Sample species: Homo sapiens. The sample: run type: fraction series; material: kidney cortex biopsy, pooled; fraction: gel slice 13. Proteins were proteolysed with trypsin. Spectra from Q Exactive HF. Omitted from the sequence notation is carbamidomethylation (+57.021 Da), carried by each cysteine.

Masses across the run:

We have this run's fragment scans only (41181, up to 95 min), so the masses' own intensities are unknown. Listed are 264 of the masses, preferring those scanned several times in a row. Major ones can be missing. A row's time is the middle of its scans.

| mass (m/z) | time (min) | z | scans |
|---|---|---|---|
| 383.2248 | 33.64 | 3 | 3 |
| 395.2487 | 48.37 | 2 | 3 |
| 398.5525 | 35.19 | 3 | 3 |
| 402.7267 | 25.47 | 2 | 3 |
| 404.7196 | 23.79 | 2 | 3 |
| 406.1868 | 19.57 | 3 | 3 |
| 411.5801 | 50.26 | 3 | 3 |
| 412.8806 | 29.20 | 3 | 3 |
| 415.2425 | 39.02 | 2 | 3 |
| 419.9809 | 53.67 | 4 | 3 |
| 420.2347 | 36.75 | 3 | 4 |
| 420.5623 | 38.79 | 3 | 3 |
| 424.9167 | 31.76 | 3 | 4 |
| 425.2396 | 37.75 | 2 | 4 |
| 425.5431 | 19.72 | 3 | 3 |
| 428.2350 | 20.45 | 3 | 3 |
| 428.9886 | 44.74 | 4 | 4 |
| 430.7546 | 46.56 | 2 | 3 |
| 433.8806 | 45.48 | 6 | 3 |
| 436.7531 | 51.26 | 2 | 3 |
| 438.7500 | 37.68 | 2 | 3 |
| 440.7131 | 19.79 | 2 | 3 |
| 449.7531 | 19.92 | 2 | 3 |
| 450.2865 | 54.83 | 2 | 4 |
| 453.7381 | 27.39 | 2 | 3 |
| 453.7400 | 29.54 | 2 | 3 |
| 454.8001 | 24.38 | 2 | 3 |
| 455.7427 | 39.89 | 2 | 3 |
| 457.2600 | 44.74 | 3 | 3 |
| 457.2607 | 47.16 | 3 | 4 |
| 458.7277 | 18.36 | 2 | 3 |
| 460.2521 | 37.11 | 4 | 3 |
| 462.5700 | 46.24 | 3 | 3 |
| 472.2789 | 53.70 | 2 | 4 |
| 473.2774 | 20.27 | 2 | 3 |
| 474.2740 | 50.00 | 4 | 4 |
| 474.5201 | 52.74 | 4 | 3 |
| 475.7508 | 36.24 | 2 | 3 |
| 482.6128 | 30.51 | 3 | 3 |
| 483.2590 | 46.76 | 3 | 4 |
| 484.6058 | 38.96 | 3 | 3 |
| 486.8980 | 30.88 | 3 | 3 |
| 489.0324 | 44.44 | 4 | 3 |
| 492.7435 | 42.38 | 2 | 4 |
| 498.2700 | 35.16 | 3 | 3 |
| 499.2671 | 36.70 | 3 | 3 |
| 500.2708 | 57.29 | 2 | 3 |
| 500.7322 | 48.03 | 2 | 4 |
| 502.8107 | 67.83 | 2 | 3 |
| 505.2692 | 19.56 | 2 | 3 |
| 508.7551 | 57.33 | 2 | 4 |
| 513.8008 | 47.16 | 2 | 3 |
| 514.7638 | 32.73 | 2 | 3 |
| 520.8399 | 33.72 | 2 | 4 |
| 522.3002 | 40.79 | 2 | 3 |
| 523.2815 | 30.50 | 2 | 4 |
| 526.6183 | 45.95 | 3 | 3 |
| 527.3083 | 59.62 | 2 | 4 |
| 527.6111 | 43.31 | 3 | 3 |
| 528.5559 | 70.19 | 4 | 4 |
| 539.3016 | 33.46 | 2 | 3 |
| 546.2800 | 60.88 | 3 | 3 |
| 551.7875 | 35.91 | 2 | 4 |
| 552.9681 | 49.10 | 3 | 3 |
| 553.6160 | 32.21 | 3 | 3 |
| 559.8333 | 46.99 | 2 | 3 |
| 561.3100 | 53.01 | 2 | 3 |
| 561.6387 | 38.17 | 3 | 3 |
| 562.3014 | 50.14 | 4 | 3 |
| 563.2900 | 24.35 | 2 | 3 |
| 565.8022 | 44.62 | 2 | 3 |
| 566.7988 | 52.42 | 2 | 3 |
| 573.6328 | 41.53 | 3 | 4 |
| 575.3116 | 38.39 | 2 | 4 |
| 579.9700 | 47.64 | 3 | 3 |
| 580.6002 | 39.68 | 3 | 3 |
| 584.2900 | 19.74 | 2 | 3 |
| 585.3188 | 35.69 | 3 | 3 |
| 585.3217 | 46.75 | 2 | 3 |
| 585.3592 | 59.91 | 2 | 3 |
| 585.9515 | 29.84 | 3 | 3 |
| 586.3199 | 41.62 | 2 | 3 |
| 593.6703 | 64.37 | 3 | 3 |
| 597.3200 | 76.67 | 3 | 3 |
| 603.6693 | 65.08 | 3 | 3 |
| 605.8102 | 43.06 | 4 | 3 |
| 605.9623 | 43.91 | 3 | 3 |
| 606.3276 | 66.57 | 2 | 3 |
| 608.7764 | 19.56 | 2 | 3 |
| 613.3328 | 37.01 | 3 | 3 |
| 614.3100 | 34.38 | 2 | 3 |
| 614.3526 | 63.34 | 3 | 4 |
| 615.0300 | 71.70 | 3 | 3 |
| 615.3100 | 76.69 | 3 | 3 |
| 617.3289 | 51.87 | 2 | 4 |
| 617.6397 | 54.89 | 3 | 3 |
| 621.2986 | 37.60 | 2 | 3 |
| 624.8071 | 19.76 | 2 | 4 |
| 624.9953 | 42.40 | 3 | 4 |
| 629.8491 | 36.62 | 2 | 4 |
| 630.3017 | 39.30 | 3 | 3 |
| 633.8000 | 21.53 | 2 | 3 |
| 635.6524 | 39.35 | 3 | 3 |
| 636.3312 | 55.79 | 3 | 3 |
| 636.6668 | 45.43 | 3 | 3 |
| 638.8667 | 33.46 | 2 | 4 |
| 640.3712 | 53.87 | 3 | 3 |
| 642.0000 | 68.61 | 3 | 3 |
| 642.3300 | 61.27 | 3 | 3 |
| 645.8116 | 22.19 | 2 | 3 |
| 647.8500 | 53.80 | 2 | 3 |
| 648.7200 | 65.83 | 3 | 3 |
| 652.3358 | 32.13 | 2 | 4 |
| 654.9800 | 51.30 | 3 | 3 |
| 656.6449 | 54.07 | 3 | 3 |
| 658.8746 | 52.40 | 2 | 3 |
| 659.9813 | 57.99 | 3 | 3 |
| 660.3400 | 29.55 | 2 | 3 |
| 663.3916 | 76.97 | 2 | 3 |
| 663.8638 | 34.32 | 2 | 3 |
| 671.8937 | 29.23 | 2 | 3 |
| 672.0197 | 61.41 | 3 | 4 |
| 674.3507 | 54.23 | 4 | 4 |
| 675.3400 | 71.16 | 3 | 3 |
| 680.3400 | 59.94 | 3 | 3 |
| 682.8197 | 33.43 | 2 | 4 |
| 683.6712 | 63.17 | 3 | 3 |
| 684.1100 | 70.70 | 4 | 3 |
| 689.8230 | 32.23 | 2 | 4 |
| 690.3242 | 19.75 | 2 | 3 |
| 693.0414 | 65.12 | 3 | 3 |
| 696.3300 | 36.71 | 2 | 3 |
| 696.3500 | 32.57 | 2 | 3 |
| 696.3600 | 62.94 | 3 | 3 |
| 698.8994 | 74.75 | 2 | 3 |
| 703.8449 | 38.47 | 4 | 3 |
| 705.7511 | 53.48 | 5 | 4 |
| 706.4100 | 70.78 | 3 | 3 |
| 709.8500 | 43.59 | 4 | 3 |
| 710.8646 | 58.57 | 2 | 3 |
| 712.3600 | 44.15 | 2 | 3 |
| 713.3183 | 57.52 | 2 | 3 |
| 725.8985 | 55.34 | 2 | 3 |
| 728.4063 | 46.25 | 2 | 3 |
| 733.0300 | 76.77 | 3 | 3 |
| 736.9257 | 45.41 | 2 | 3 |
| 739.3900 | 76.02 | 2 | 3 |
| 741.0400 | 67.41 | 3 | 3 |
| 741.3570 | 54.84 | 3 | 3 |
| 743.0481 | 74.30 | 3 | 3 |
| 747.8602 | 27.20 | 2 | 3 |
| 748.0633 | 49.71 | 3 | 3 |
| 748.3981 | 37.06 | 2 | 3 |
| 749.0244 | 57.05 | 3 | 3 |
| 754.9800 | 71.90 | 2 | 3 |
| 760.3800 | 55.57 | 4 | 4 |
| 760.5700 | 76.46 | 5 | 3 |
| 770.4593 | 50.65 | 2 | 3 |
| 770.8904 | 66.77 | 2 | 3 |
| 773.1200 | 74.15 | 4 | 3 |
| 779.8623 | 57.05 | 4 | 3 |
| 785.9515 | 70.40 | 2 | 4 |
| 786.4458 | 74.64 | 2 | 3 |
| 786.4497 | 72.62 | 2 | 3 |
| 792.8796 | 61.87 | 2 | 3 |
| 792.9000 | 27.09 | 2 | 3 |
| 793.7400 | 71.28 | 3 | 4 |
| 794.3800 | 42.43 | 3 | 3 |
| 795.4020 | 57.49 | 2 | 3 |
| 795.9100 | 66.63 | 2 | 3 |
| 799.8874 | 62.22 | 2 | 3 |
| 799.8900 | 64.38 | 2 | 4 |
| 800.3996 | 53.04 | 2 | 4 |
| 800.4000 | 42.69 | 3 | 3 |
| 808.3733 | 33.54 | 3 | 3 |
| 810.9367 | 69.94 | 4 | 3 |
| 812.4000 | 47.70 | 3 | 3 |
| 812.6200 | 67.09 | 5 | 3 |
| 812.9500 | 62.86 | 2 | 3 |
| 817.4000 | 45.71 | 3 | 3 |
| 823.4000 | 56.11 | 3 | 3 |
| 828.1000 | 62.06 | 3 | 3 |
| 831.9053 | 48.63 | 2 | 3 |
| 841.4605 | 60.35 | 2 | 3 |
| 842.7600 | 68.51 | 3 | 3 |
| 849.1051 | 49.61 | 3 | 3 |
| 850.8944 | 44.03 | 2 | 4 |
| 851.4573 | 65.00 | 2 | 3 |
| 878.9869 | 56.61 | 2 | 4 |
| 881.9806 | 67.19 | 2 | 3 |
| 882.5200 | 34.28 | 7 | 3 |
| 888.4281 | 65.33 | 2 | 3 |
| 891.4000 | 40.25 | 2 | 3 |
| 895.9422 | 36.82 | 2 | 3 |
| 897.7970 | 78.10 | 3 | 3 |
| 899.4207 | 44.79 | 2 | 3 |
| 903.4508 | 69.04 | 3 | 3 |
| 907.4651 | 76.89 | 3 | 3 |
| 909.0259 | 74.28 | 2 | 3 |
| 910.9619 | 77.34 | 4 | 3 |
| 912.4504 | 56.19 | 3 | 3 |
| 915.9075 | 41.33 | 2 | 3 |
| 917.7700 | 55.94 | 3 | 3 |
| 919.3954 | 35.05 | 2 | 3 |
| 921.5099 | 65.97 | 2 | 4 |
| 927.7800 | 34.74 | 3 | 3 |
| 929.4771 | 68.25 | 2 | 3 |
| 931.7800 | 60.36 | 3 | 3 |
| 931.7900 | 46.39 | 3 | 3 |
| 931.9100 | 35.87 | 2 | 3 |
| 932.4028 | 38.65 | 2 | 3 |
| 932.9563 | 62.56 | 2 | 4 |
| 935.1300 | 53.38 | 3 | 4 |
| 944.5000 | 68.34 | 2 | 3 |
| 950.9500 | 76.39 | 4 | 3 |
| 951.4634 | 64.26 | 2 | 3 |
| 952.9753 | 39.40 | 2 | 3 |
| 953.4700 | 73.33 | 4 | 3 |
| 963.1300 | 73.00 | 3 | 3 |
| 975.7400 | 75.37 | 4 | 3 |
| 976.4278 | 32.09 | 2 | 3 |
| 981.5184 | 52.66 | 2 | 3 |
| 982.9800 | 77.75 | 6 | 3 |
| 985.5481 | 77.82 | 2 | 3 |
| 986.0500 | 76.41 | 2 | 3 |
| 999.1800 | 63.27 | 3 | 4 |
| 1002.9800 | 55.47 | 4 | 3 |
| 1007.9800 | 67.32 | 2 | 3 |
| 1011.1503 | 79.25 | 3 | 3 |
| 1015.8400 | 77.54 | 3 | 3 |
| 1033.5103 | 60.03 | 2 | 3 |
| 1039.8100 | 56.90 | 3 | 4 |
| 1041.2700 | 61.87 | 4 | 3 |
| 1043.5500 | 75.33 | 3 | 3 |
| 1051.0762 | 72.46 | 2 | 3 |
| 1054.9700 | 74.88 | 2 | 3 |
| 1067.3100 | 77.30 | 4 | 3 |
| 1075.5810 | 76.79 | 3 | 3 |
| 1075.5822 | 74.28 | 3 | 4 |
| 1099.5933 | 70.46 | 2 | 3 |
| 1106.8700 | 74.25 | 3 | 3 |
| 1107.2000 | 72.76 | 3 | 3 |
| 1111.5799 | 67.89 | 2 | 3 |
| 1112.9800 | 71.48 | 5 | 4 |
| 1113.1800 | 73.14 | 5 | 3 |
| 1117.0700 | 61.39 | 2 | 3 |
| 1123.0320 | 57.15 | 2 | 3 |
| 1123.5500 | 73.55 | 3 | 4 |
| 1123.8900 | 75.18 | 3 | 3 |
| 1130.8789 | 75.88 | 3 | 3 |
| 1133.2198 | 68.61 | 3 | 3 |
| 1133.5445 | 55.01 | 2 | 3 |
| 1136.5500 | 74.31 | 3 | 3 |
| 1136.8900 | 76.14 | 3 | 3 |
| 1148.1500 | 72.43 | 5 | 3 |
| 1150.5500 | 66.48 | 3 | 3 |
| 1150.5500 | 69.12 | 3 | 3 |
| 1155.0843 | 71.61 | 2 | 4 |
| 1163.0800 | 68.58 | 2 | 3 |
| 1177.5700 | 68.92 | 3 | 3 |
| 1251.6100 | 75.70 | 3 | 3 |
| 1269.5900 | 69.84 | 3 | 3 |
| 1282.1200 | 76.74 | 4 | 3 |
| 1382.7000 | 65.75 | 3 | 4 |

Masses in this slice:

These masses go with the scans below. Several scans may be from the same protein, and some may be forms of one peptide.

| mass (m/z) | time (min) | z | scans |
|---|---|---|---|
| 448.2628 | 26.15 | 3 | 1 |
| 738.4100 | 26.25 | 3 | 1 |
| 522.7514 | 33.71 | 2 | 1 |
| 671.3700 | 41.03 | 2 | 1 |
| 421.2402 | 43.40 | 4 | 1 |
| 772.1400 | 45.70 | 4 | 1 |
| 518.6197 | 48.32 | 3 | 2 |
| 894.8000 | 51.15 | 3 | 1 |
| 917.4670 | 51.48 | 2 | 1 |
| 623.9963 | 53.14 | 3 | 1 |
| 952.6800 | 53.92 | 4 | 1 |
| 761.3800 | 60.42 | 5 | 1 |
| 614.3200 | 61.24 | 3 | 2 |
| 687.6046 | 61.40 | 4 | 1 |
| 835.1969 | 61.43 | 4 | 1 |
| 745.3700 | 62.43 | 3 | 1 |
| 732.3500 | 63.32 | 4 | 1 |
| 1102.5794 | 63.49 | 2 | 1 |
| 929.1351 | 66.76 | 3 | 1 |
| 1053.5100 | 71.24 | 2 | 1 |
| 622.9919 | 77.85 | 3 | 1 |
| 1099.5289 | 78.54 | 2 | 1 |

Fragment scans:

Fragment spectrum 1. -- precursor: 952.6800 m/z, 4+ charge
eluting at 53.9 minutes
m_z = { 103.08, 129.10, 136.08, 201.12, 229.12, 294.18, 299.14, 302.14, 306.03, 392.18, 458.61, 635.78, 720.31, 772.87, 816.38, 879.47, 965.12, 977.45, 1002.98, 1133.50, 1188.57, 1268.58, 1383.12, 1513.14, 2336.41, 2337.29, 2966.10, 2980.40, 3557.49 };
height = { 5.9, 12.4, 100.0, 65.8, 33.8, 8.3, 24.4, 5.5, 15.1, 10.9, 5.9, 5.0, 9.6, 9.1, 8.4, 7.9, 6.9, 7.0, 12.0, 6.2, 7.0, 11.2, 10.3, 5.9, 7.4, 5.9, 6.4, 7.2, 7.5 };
Peak identities:
294.18,y2
720.31,y5
977.45,y7
772.87,y12^2+
816.38,y13^2+
1002.98,y16^2+
1188.57,y20^2+
1268.58,y21^2+
965.12,y24^3+
229.12,b2
392.18,b3
129.10,y1-H2O
201.12,a2
136.08,imm Y
Ranking: {"DIYYNNMEEVCGGEKPYLSPDILEEKHCEFK at M+1": "55%", "DIYYN(+0.98)NMEEVCGGEKPYLSPDILEEKHCEFK": "15%", "DIYYNN(+0.98)MEEVCGGEKPYLSPDILEEKHCEFK": "15%"}

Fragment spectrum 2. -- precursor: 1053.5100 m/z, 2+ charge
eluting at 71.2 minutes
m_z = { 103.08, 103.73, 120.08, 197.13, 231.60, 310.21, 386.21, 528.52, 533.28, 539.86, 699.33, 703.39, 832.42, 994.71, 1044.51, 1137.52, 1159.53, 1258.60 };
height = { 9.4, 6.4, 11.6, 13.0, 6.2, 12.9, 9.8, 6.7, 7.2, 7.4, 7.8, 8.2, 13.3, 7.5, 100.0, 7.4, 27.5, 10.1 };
Peak identities:
386.21,y4
533.28,y5
703.39,y7
832.42,y8
1044.51,y10
1258.60,y12
1159.53,b10
197.13,b2-H2O
310.21,b3-H2O
120.08,imm F
Ranking: {"LTIFDEEVDPDEGLFGPGR": "90%"}

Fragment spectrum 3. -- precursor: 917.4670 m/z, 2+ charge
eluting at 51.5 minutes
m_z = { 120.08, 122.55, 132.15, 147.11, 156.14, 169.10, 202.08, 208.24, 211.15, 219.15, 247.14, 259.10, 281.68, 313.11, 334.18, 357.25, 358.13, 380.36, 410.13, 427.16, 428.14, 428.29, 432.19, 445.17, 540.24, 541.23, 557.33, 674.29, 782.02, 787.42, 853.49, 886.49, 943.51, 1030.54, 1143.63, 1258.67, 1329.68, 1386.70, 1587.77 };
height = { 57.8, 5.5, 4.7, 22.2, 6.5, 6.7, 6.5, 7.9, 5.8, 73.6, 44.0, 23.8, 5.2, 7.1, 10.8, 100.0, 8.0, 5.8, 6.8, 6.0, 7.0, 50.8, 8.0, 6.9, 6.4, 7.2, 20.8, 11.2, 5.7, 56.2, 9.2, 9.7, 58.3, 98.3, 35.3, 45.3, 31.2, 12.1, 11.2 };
Peak identities:
147.11,y1
357.25,y3
428.29,y4
557.33,y5
787.42,y7
886.49,y8
943.51,y9
1030.54,y10
1143.63,y11
1258.67,y12
1329.68,y13
1386.70,y14
1587.77,y16
247.14,b2
334.18,b3
219.15,a2
169.10,int(AP)
202.08,int(SN)
211.15,int(PL)
259.10,int(SNG)
358.13,int(NGAD)
120.08,imm F
Ranking: {"VFSNGADLSGVTEEAPLK": "99%"}

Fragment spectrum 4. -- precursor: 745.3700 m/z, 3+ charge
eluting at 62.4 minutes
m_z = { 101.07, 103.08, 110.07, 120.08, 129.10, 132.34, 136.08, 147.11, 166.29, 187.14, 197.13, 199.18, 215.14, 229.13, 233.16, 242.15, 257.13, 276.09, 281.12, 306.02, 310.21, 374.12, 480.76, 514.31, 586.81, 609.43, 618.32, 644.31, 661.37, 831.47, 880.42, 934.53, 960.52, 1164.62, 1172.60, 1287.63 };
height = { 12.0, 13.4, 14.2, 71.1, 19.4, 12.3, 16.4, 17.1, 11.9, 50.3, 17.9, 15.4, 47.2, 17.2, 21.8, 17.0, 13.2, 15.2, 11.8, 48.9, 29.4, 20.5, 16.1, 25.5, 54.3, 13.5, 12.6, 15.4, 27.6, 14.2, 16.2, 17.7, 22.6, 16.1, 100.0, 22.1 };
Compared with scan 2, this peptide measures about 128.08 Da heavier. Moved by the same mass: that scan's y5 to 661.37 (y6 here), y7 to 831.47 (y8 here), y8 to 960.52 (y9 here), y10 to 1172.60 (y11 here).
Peak identities:
147.11,y1
514.31,y5
661.37,y6
831.47,y8
960.52,y9
480.76,y9^2+
1172.60,y11
586.81,y11^2+
1287.63,y12
644.31,y12^2+
880.42,y16^2+
215.14,b2
129.10,y1-H2O
197.13,b2-H2O
310.21,b3-H2O
187.14,a2
374.12,int(DEE)
120.08,imm F
Ranking: {"LTIFDEEVDPDEGLFGPGRK": "90%"}

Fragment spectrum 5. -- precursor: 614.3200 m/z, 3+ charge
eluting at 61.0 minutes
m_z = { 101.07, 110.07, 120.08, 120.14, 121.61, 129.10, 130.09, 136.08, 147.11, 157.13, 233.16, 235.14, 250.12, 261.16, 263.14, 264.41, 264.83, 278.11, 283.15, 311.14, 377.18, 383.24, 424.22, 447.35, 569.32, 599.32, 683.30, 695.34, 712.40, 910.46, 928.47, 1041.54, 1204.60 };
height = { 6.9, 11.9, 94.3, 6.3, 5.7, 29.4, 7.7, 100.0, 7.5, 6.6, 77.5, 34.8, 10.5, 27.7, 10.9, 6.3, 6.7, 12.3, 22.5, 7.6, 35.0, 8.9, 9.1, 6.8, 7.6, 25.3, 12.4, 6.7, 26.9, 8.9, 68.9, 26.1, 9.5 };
Peak identities:
147.11,y1
383.24,y3
599.32,y5
712.40,y6
928.47,y8
1041.54,y9
1204.60,y10
261.16,b2
424.22,b3
129.10,y1-H2O
130.09,y1-NH3
910.46,y8-H2O
233.16,a2
235.14,int(YV-CO)
250.12,int(NY-CO)
263.14,int(YV)
278.11,int(NY)
283.15,int(FY-CO)
311.14,int(FY)
377.18,int(YVN)
110.07,imm H
120.08,imm F
136.08,imm Y
Ranking: {"IFYVNYLSELSEHVK": "99%"}

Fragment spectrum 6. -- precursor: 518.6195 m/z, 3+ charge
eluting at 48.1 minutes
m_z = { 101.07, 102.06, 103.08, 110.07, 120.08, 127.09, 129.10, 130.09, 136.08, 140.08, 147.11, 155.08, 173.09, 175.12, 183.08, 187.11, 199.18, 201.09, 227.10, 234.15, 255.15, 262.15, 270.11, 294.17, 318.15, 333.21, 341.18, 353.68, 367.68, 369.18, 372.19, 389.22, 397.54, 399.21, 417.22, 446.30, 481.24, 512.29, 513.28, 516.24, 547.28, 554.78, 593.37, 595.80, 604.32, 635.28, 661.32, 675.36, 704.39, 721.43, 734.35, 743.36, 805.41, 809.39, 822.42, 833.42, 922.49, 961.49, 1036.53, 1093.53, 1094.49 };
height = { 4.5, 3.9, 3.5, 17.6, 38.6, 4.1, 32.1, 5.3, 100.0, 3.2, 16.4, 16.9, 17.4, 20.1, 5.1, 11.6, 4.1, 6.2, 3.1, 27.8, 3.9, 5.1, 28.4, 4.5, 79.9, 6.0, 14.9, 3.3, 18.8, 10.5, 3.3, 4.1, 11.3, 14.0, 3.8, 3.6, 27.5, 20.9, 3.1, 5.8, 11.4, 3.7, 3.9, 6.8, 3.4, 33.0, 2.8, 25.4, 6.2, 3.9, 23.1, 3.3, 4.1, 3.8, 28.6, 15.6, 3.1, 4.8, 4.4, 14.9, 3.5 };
Peak identities:
147.11,y1
234.15,y2
333.21,y3
446.30,y4
593.37,y5
721.43,y6
294.17,b2
635.28,b5
318.15,b5^2+
734.35,b6
367.68,b6^2+
833.42,b7
417.22,b7^2+
961.49,b8
481.24,b8^2+
554.78,b9^2+
129.10,y1-H2O
130.09,y1-NH3
704.39,y6-NH3
187.11,b3-H2O^2+
227.10,int(PE)
389.22,int(QFL)
101.07,imm Q
102.06,imm E
110.07,imm H
120.08,imm F
Ranking: {"HRPEDVVQFLVSK": "99%"}

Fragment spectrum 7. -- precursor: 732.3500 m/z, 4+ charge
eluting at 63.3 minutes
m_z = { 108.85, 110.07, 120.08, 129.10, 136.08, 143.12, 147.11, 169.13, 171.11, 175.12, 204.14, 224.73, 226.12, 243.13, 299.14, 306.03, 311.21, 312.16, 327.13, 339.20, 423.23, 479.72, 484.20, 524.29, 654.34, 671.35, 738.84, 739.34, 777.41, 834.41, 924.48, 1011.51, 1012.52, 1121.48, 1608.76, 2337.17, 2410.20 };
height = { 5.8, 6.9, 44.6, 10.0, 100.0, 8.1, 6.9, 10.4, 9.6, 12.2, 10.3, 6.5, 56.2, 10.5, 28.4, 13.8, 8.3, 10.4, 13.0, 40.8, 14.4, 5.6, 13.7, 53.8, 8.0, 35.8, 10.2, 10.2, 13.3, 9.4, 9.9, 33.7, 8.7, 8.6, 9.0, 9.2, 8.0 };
Peak identities:
175.12,y1
423.23,y3
524.29,y4
671.35,y5
834.41,y6
1121.48,y9
327.13,b2
654.34,y5-NH3
738.84,b13-H2O^2+
739.34,b13-NH3^2+
299.14,a2
312.16,int(PVD)
484.20,int(PVDGD)
110.07,imm H
120.08,imm F
136.08,imm Y
Ranking: {"YYAGWADKIHGMTIPVDGDYFTFTR at M+2": "90%"}

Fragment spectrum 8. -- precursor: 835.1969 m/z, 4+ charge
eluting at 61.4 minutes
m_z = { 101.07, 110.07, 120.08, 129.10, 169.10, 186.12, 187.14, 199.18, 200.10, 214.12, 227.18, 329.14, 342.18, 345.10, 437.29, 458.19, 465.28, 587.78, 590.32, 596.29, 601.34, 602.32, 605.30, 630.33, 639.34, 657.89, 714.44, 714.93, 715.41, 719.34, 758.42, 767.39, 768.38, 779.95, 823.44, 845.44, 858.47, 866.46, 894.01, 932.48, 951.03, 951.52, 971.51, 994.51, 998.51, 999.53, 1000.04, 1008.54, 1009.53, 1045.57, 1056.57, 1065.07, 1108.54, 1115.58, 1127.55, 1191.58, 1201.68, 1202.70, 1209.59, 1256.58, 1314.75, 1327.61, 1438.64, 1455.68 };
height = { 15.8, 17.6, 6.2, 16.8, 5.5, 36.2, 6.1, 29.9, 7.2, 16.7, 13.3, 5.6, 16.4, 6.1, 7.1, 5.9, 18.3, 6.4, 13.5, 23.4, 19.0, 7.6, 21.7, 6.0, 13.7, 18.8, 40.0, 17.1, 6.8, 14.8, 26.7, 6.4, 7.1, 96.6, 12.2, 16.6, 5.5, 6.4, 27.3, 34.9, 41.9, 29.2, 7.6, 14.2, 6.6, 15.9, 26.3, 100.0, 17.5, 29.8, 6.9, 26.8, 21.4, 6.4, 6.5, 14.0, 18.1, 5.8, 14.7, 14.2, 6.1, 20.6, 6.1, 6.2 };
Peak identities: none made
Ranking: unidentified

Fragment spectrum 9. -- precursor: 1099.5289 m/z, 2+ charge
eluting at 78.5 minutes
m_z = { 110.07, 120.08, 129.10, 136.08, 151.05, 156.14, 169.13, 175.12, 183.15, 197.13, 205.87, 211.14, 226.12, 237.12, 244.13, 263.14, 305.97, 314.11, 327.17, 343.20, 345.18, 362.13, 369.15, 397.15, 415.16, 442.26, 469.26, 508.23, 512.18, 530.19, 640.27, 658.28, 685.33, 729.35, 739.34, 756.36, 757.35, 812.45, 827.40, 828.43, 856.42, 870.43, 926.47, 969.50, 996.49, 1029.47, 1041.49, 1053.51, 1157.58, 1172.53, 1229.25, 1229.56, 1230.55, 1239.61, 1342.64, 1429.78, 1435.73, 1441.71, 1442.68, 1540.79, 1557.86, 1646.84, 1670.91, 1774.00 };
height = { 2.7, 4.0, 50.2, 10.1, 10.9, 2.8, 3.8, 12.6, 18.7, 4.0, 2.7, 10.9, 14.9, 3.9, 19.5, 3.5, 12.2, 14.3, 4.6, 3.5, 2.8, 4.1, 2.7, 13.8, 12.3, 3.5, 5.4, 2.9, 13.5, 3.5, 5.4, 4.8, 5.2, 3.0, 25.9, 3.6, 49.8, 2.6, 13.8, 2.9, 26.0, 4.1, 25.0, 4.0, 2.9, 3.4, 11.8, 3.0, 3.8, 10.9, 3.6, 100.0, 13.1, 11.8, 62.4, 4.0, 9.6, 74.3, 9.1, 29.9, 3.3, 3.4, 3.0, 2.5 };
Peak identities: none made
Ranking: unassigned

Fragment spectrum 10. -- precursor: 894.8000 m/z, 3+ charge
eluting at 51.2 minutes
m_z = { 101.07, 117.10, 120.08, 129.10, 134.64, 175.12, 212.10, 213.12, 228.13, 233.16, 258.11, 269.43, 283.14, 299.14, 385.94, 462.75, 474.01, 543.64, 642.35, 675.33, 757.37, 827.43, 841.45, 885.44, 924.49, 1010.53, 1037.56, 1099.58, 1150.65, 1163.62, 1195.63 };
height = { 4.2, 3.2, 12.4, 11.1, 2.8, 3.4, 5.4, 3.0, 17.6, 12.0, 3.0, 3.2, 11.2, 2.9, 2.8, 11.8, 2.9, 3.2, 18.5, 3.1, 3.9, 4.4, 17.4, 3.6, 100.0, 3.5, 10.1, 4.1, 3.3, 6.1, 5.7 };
Peak identities: none made
Ranking: unknown

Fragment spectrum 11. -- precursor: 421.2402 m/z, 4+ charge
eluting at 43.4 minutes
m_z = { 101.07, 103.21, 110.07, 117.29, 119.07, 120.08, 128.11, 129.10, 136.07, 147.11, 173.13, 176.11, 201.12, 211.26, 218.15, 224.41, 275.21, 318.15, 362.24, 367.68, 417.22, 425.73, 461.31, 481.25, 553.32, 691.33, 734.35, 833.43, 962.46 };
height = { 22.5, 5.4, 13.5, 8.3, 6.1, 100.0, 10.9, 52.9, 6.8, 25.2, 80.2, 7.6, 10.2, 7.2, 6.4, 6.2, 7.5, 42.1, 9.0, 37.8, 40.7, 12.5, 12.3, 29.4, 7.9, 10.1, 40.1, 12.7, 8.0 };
Compared with scan 6, the neutral mass is about 128.10 Da heavier. Recurring here: that scan's b5^2+, b6, b6^2+, b7, b7^2+, b8^2+ and y1. Moved by the same mass: that scan's y2 to 362.24 (y3 here), y3 to 461.31 (y4 here).
Peak identities:
147.11,y1
275.21,y2
362.24,y3
461.31,y4
318.15,b5^2+
734.35,b6
367.68,b6^2+
833.43,b7
417.22,b7^2+
481.25,b8^2+
129.10,y1-H2O
101.07,imm Q
110.07,imm H
120.08,imm F
Ranking: {"HRPEDVVQFLVSKK": "99%"}

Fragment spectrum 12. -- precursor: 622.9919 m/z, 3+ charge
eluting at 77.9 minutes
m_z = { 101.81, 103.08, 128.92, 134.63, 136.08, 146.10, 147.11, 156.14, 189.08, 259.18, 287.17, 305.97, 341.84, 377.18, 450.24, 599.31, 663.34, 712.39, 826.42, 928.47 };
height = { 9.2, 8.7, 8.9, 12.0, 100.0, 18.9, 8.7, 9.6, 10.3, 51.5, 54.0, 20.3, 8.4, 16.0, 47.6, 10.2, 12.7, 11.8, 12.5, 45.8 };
Relative to scan 5, this peptide measures about 26.02 Da heavier. The peaks in common include scan 5's y1, y5, y6 and y8. Moved by the same mass: that scan's b2 to 287.17, b3 to 450.24.
Peak identities:
147.11,y1
599.31,y5
712.39,y6
928.47,y8
287.17,b2
450.24,b3
663.34,b5
826.42,b6
259.18,a2
377.18,int(YVN)
136.08,imm Y
Ranking: {"(+26.02)-IFYVNYLSELSEHVK": "90%"}

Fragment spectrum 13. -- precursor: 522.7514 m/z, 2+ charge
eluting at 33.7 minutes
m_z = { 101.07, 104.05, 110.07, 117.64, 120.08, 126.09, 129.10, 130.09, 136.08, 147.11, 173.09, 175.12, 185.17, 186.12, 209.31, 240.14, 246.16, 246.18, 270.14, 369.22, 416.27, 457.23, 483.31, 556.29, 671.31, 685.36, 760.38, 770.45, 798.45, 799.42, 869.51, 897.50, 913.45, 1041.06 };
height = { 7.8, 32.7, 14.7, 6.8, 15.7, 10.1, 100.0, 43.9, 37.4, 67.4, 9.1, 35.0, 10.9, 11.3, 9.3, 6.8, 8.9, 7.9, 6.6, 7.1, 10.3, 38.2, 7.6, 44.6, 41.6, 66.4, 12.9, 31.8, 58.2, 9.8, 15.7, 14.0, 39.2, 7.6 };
Peak identities:
175.12,y1
556.29,y4
671.31,y5
799.42,y6
913.45,y8
457.23,y8^2+
270.14,y4-NH3^2+
104.05,imm M
120.08,imm F
Ranking: {"MGGKDFSFR": "99%"}

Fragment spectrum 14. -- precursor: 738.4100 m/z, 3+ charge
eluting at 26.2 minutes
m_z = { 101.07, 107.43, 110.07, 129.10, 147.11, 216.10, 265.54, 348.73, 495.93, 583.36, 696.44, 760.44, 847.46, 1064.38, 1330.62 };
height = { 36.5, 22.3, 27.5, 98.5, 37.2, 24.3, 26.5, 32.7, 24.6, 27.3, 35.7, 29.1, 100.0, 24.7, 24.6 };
Peak identities:
147.11,y1
760.44,y7
847.46,y8
583.36,b6
696.44,b7
348.73,b7^2+
129.10,y1-H2O
101.07,imm Q
Ranking: {"KAAAQLLQSQAQQSGAQQTKK": "90%"}

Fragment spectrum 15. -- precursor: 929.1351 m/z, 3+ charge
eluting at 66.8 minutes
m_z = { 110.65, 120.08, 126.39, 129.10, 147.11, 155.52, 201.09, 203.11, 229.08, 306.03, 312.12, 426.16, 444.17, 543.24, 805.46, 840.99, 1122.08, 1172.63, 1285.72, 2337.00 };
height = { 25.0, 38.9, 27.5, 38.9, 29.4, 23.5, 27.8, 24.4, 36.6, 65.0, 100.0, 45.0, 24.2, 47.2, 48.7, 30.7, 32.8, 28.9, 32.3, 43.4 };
Peak identities:
147.11,y1
1172.63,y10
1285.72,y11
805.46,y14^2+
840.99,y15^2+
1122.08,y21^2+
229.08,b2
444.17,b4
543.24,b5
129.10,y1-H2O
312.12,b3-H2O
426.16,b4-H2O
201.09,a2
120.08,imm F
Ranking: {"(+42.01)-DATNVGDEGGFAPNILENKEGLELLK": "40%"}

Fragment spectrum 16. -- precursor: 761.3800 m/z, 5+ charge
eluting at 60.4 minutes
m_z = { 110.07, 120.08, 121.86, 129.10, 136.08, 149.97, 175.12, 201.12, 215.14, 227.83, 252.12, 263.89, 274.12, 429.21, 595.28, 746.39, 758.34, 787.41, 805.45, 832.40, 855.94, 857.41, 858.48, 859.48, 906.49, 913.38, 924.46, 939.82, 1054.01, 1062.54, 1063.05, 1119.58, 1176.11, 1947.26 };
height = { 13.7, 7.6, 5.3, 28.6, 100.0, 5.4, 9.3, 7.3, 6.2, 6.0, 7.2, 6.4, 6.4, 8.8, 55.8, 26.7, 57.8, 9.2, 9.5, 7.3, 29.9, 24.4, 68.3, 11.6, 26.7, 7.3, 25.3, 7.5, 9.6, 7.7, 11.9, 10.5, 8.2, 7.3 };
Peak identities:
175.12,y1
858.48,y7
787.41,y14^2+
855.94,y15^2+
924.46,y16^2+
1062.54,y18^2+
746.39,y19^3+
595.28,b5
758.34,b6
857.41,b7
429.21,b7^2+
201.12,int(SL)
215.14,int(TL)
274.12,int(SW)
110.07,imm H
136.08,imm Y
1063.05,y18^2+ M+1
Ranking: {"HTLDQYVESDYTLLYLHHGLTSDNKPSLSWLR at M+1": "40%", "HTLDQYVESDYTLLYLHHGLTSDN(+0.98)KPSLSWLR": "5%"}

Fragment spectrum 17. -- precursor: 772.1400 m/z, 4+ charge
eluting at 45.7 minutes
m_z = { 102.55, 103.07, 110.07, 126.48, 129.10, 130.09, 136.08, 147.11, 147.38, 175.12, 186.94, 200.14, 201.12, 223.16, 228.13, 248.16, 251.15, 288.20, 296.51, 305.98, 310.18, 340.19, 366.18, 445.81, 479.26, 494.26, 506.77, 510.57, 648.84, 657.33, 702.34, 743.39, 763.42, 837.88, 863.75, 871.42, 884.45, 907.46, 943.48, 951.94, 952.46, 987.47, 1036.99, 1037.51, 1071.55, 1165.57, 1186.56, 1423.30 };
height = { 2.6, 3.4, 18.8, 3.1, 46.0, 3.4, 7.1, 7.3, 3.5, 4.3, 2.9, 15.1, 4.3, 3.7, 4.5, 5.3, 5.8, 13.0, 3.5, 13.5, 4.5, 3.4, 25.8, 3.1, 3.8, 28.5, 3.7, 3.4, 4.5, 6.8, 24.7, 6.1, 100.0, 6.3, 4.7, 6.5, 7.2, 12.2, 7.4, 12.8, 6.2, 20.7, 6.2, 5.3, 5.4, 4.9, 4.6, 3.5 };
Peak identities:
147.11,y1
310.18,y2
494.26,y4
657.33,y5
884.45,y7
506.77,y8^2+
366.18,b3
479.26,b4
837.88,b14^2+
951.94,b16^2+
987.47,b17^2+
1036.99,b18^2+
129.10,y1-H2O
130.09,y1-NH3
201.12,a2
110.07,imm H
136.08,imm Y
Ranking: {"DLHIQSHISENRDEVEAVKNLYPSYK at M+1": "90%"}

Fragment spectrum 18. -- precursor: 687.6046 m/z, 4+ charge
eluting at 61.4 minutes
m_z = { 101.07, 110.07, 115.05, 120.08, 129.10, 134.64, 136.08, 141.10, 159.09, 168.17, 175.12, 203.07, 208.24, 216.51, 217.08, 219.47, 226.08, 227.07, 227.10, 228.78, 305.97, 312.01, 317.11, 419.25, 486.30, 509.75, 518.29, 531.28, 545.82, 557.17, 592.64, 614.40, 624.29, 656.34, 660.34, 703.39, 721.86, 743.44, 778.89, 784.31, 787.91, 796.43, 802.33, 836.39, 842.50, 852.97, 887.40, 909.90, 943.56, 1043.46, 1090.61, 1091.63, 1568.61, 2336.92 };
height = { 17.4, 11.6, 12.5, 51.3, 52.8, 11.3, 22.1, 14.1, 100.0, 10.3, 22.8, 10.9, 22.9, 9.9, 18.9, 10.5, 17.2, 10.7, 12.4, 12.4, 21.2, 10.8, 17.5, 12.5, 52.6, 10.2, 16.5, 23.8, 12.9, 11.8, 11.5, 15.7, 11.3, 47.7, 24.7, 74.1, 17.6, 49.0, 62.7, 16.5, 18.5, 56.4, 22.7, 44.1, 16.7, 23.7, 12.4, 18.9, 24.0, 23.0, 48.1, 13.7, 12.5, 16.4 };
Peak identities:
486.30,y5
614.40,y6
743.44,y7
842.50,y8
943.56,y9
1090.61,y10
545.82,y10^2+
703.39,y13^2+
796.43,y14^2+
531.28,y14^3+
852.97,y15^2+
115.05,b2
317.11,b4
802.33,b9
1043.46,b11
129.10,y1-H2O
787.91,y14-NH3^2+
784.31,b9-H2O
203.07,int(SD)
217.08,int(SE)
227.10,int(PE)
101.07,imm Q
120.08,imm F
159.09,imm W
Ranking: {"GGSDPETTGIQIWSEVFTVEKPGGKK": "90%"}

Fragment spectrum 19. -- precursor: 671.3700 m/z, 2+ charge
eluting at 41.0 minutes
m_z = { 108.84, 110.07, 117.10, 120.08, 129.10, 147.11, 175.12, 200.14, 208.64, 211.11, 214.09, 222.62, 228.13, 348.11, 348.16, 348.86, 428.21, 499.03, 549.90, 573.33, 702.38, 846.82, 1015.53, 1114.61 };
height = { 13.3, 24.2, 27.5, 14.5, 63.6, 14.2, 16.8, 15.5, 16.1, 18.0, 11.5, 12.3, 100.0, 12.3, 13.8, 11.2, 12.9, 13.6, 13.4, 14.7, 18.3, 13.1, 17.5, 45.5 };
Peak identities:
147.11,y1
573.33,y6
702.38,y7
1015.53,y10
1114.61,y11
228.13,b2
129.10,y1-H2O
211.11,b2-NH3
200.14,a2
428.21,int(QVEA)
Ranking: {"VQVEAIEGGALQK": "90%"}

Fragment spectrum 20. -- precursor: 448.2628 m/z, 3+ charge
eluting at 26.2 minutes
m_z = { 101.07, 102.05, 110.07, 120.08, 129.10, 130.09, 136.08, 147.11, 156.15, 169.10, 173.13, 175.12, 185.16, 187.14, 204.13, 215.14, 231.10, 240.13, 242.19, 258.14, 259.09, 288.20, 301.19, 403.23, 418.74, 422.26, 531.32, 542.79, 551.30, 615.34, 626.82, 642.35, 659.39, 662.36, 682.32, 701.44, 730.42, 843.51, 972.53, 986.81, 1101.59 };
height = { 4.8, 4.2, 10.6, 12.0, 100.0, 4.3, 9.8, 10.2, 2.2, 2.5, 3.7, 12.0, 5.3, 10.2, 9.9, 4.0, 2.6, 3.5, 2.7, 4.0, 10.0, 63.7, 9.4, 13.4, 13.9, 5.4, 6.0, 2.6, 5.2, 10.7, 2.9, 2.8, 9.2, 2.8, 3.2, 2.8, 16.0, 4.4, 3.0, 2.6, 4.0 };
Peak identities:
175.12,y1
288.20,y2
403.23,y3
531.32,y4
659.39,y5
730.42,y6
843.51,y7
422.26,y7^2+
1101.59,y9
551.30,y9^2+
615.34,y10^2+
242.19,b2
642.35,y5-NH3
542.79,y9-NH3^2+
101.07,imm Q
102.05,imm E
Ranking: {"LKEELAQKDIR": "99%"}

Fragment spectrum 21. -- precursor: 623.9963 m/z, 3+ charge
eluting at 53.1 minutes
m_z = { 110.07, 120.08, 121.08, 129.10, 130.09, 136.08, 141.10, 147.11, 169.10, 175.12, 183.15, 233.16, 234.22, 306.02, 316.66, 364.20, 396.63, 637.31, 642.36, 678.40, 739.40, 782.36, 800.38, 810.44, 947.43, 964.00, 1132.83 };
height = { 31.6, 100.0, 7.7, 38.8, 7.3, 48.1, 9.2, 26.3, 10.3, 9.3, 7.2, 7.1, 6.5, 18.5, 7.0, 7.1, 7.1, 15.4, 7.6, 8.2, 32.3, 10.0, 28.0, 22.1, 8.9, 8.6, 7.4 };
Peak identities:
147.11,y1
642.36,y6
739.40,y7
810.44,y8
364.20,b3
637.31,b5
800.38,b6
947.43,b7
129.10,y1-H2O
130.09,y1-NH3
782.36,b6-H2O
141.10,int(AP-CO)
169.10,int(AP)
110.07,imm H
120.08,imm F
136.08,imm Y
121.08,imm F M+1
Ranking: {"(+42.01)-IHACLYFIAPTGHSLK": "90%"}

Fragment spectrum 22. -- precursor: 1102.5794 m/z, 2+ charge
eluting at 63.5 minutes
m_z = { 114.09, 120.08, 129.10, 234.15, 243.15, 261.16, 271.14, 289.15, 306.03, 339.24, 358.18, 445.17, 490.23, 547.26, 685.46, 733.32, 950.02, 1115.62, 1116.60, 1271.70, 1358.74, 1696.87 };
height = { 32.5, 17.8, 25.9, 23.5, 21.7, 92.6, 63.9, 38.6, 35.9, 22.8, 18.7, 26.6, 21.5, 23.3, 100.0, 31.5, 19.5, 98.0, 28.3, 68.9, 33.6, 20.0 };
Peak identities:
234.15,y2
685.46,y6
1115.62,y10
1271.70,y12
1358.74,y13
289.15,b2
490.23,b4
547.26,b5
733.32,b7
129.10,y1-H2O
271.14,b2-H2O
358.18,b3-H2O
114.09,a1
261.16,a2
339.24,int(PLK)
120.08,imm F
Ranking: {"(+42.01)-VFSNGADLSGVTEEAPLKLSK": "40%"}

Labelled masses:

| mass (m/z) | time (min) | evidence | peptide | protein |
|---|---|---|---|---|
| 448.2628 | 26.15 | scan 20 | LKEELAQKDIR | CORO2B |
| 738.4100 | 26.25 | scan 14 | KAAAQLLQSQAQQSGAQQTKK | SEPTIN11 |
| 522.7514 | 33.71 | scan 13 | MGGKDFSFR | ATL3 |
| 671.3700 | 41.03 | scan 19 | VQVEAIEGGALQK | SIL1 |
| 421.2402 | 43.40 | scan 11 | HRPEDVVQFLVSKK | HS1BP3 |
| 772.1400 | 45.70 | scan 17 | DLHIQSHISENRDEVEAVKNLYPSYK at M+1 | GDA |
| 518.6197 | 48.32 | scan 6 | HRPEDVVQFLVSK | HS1BP3 |
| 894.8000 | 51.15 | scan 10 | not assigned | - |
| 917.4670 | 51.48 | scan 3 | VFSNGADLSGVTEEAPLK | SERPINA1 |
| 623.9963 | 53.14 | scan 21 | (+42.01)-IHACLYFIAPTGHSLK | SEPTIN11 |
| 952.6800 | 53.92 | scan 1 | DIYYNNMEEVCGGEKPYLSPDILEEKHCEFK at M+1 (uncertain) | ATL3 |
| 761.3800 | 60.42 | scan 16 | HTLDQYVESDYTLLYLHHGLTSDNKPSLSWLR at M+1 (only a guess) | ARHGAP1, if the peptide is right |
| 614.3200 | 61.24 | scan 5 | IFYVNYLSELSEHVK | ARHGAP1 |
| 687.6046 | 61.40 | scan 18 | GGSDPETTGIQIWSEVFTVEKPGGKK | ATL3 |
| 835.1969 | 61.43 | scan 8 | not assigned | - |
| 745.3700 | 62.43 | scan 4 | LTIFDEEVDPDEGLFGPGRK | HS1BP3 |
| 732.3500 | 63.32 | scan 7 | YYAGWADKIHGMTIPVDGDYFTFTR at M+2 | ALDH1A2 |
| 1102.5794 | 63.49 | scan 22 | (+42.01)-VFSNGADLSGVTEEAPLKLSK (only a guess) | SERPINA1, if the peptide is right |
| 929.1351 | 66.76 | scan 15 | (+42.01)-DATNVGDEGGFAPNILENKEGLELLK (only a guess) | ENO1, if the peptide is right |
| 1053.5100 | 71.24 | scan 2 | LTIFDEEVDPDEGLFGPGR | HS1BP3 |
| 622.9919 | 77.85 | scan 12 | (+26.02)-IFYVNYLSELSEHVK | ARHGAP1 |
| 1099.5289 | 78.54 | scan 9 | not assigned | - |

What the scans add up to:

- Scans 1, 13 and 18: 3 peptides of Atlastin-3 (ATL3, Q6DD88). These scans cover residues 110-135, 361-391 and 404-412 of its 541 residues.
- Scans 2, 4, 6 and 11: 4 peptides of HCLS1-binding protein 3 (HS1BP3, Q53T59). These scans cover residues 57-70 and 228-247 of its 392 residues.
- Scans 14 and 21: 2 peptides of Septin-11 (SEPTIN11, Q9NVA2). These scans cover residues 147-162 and 399-419 of its 429 residues.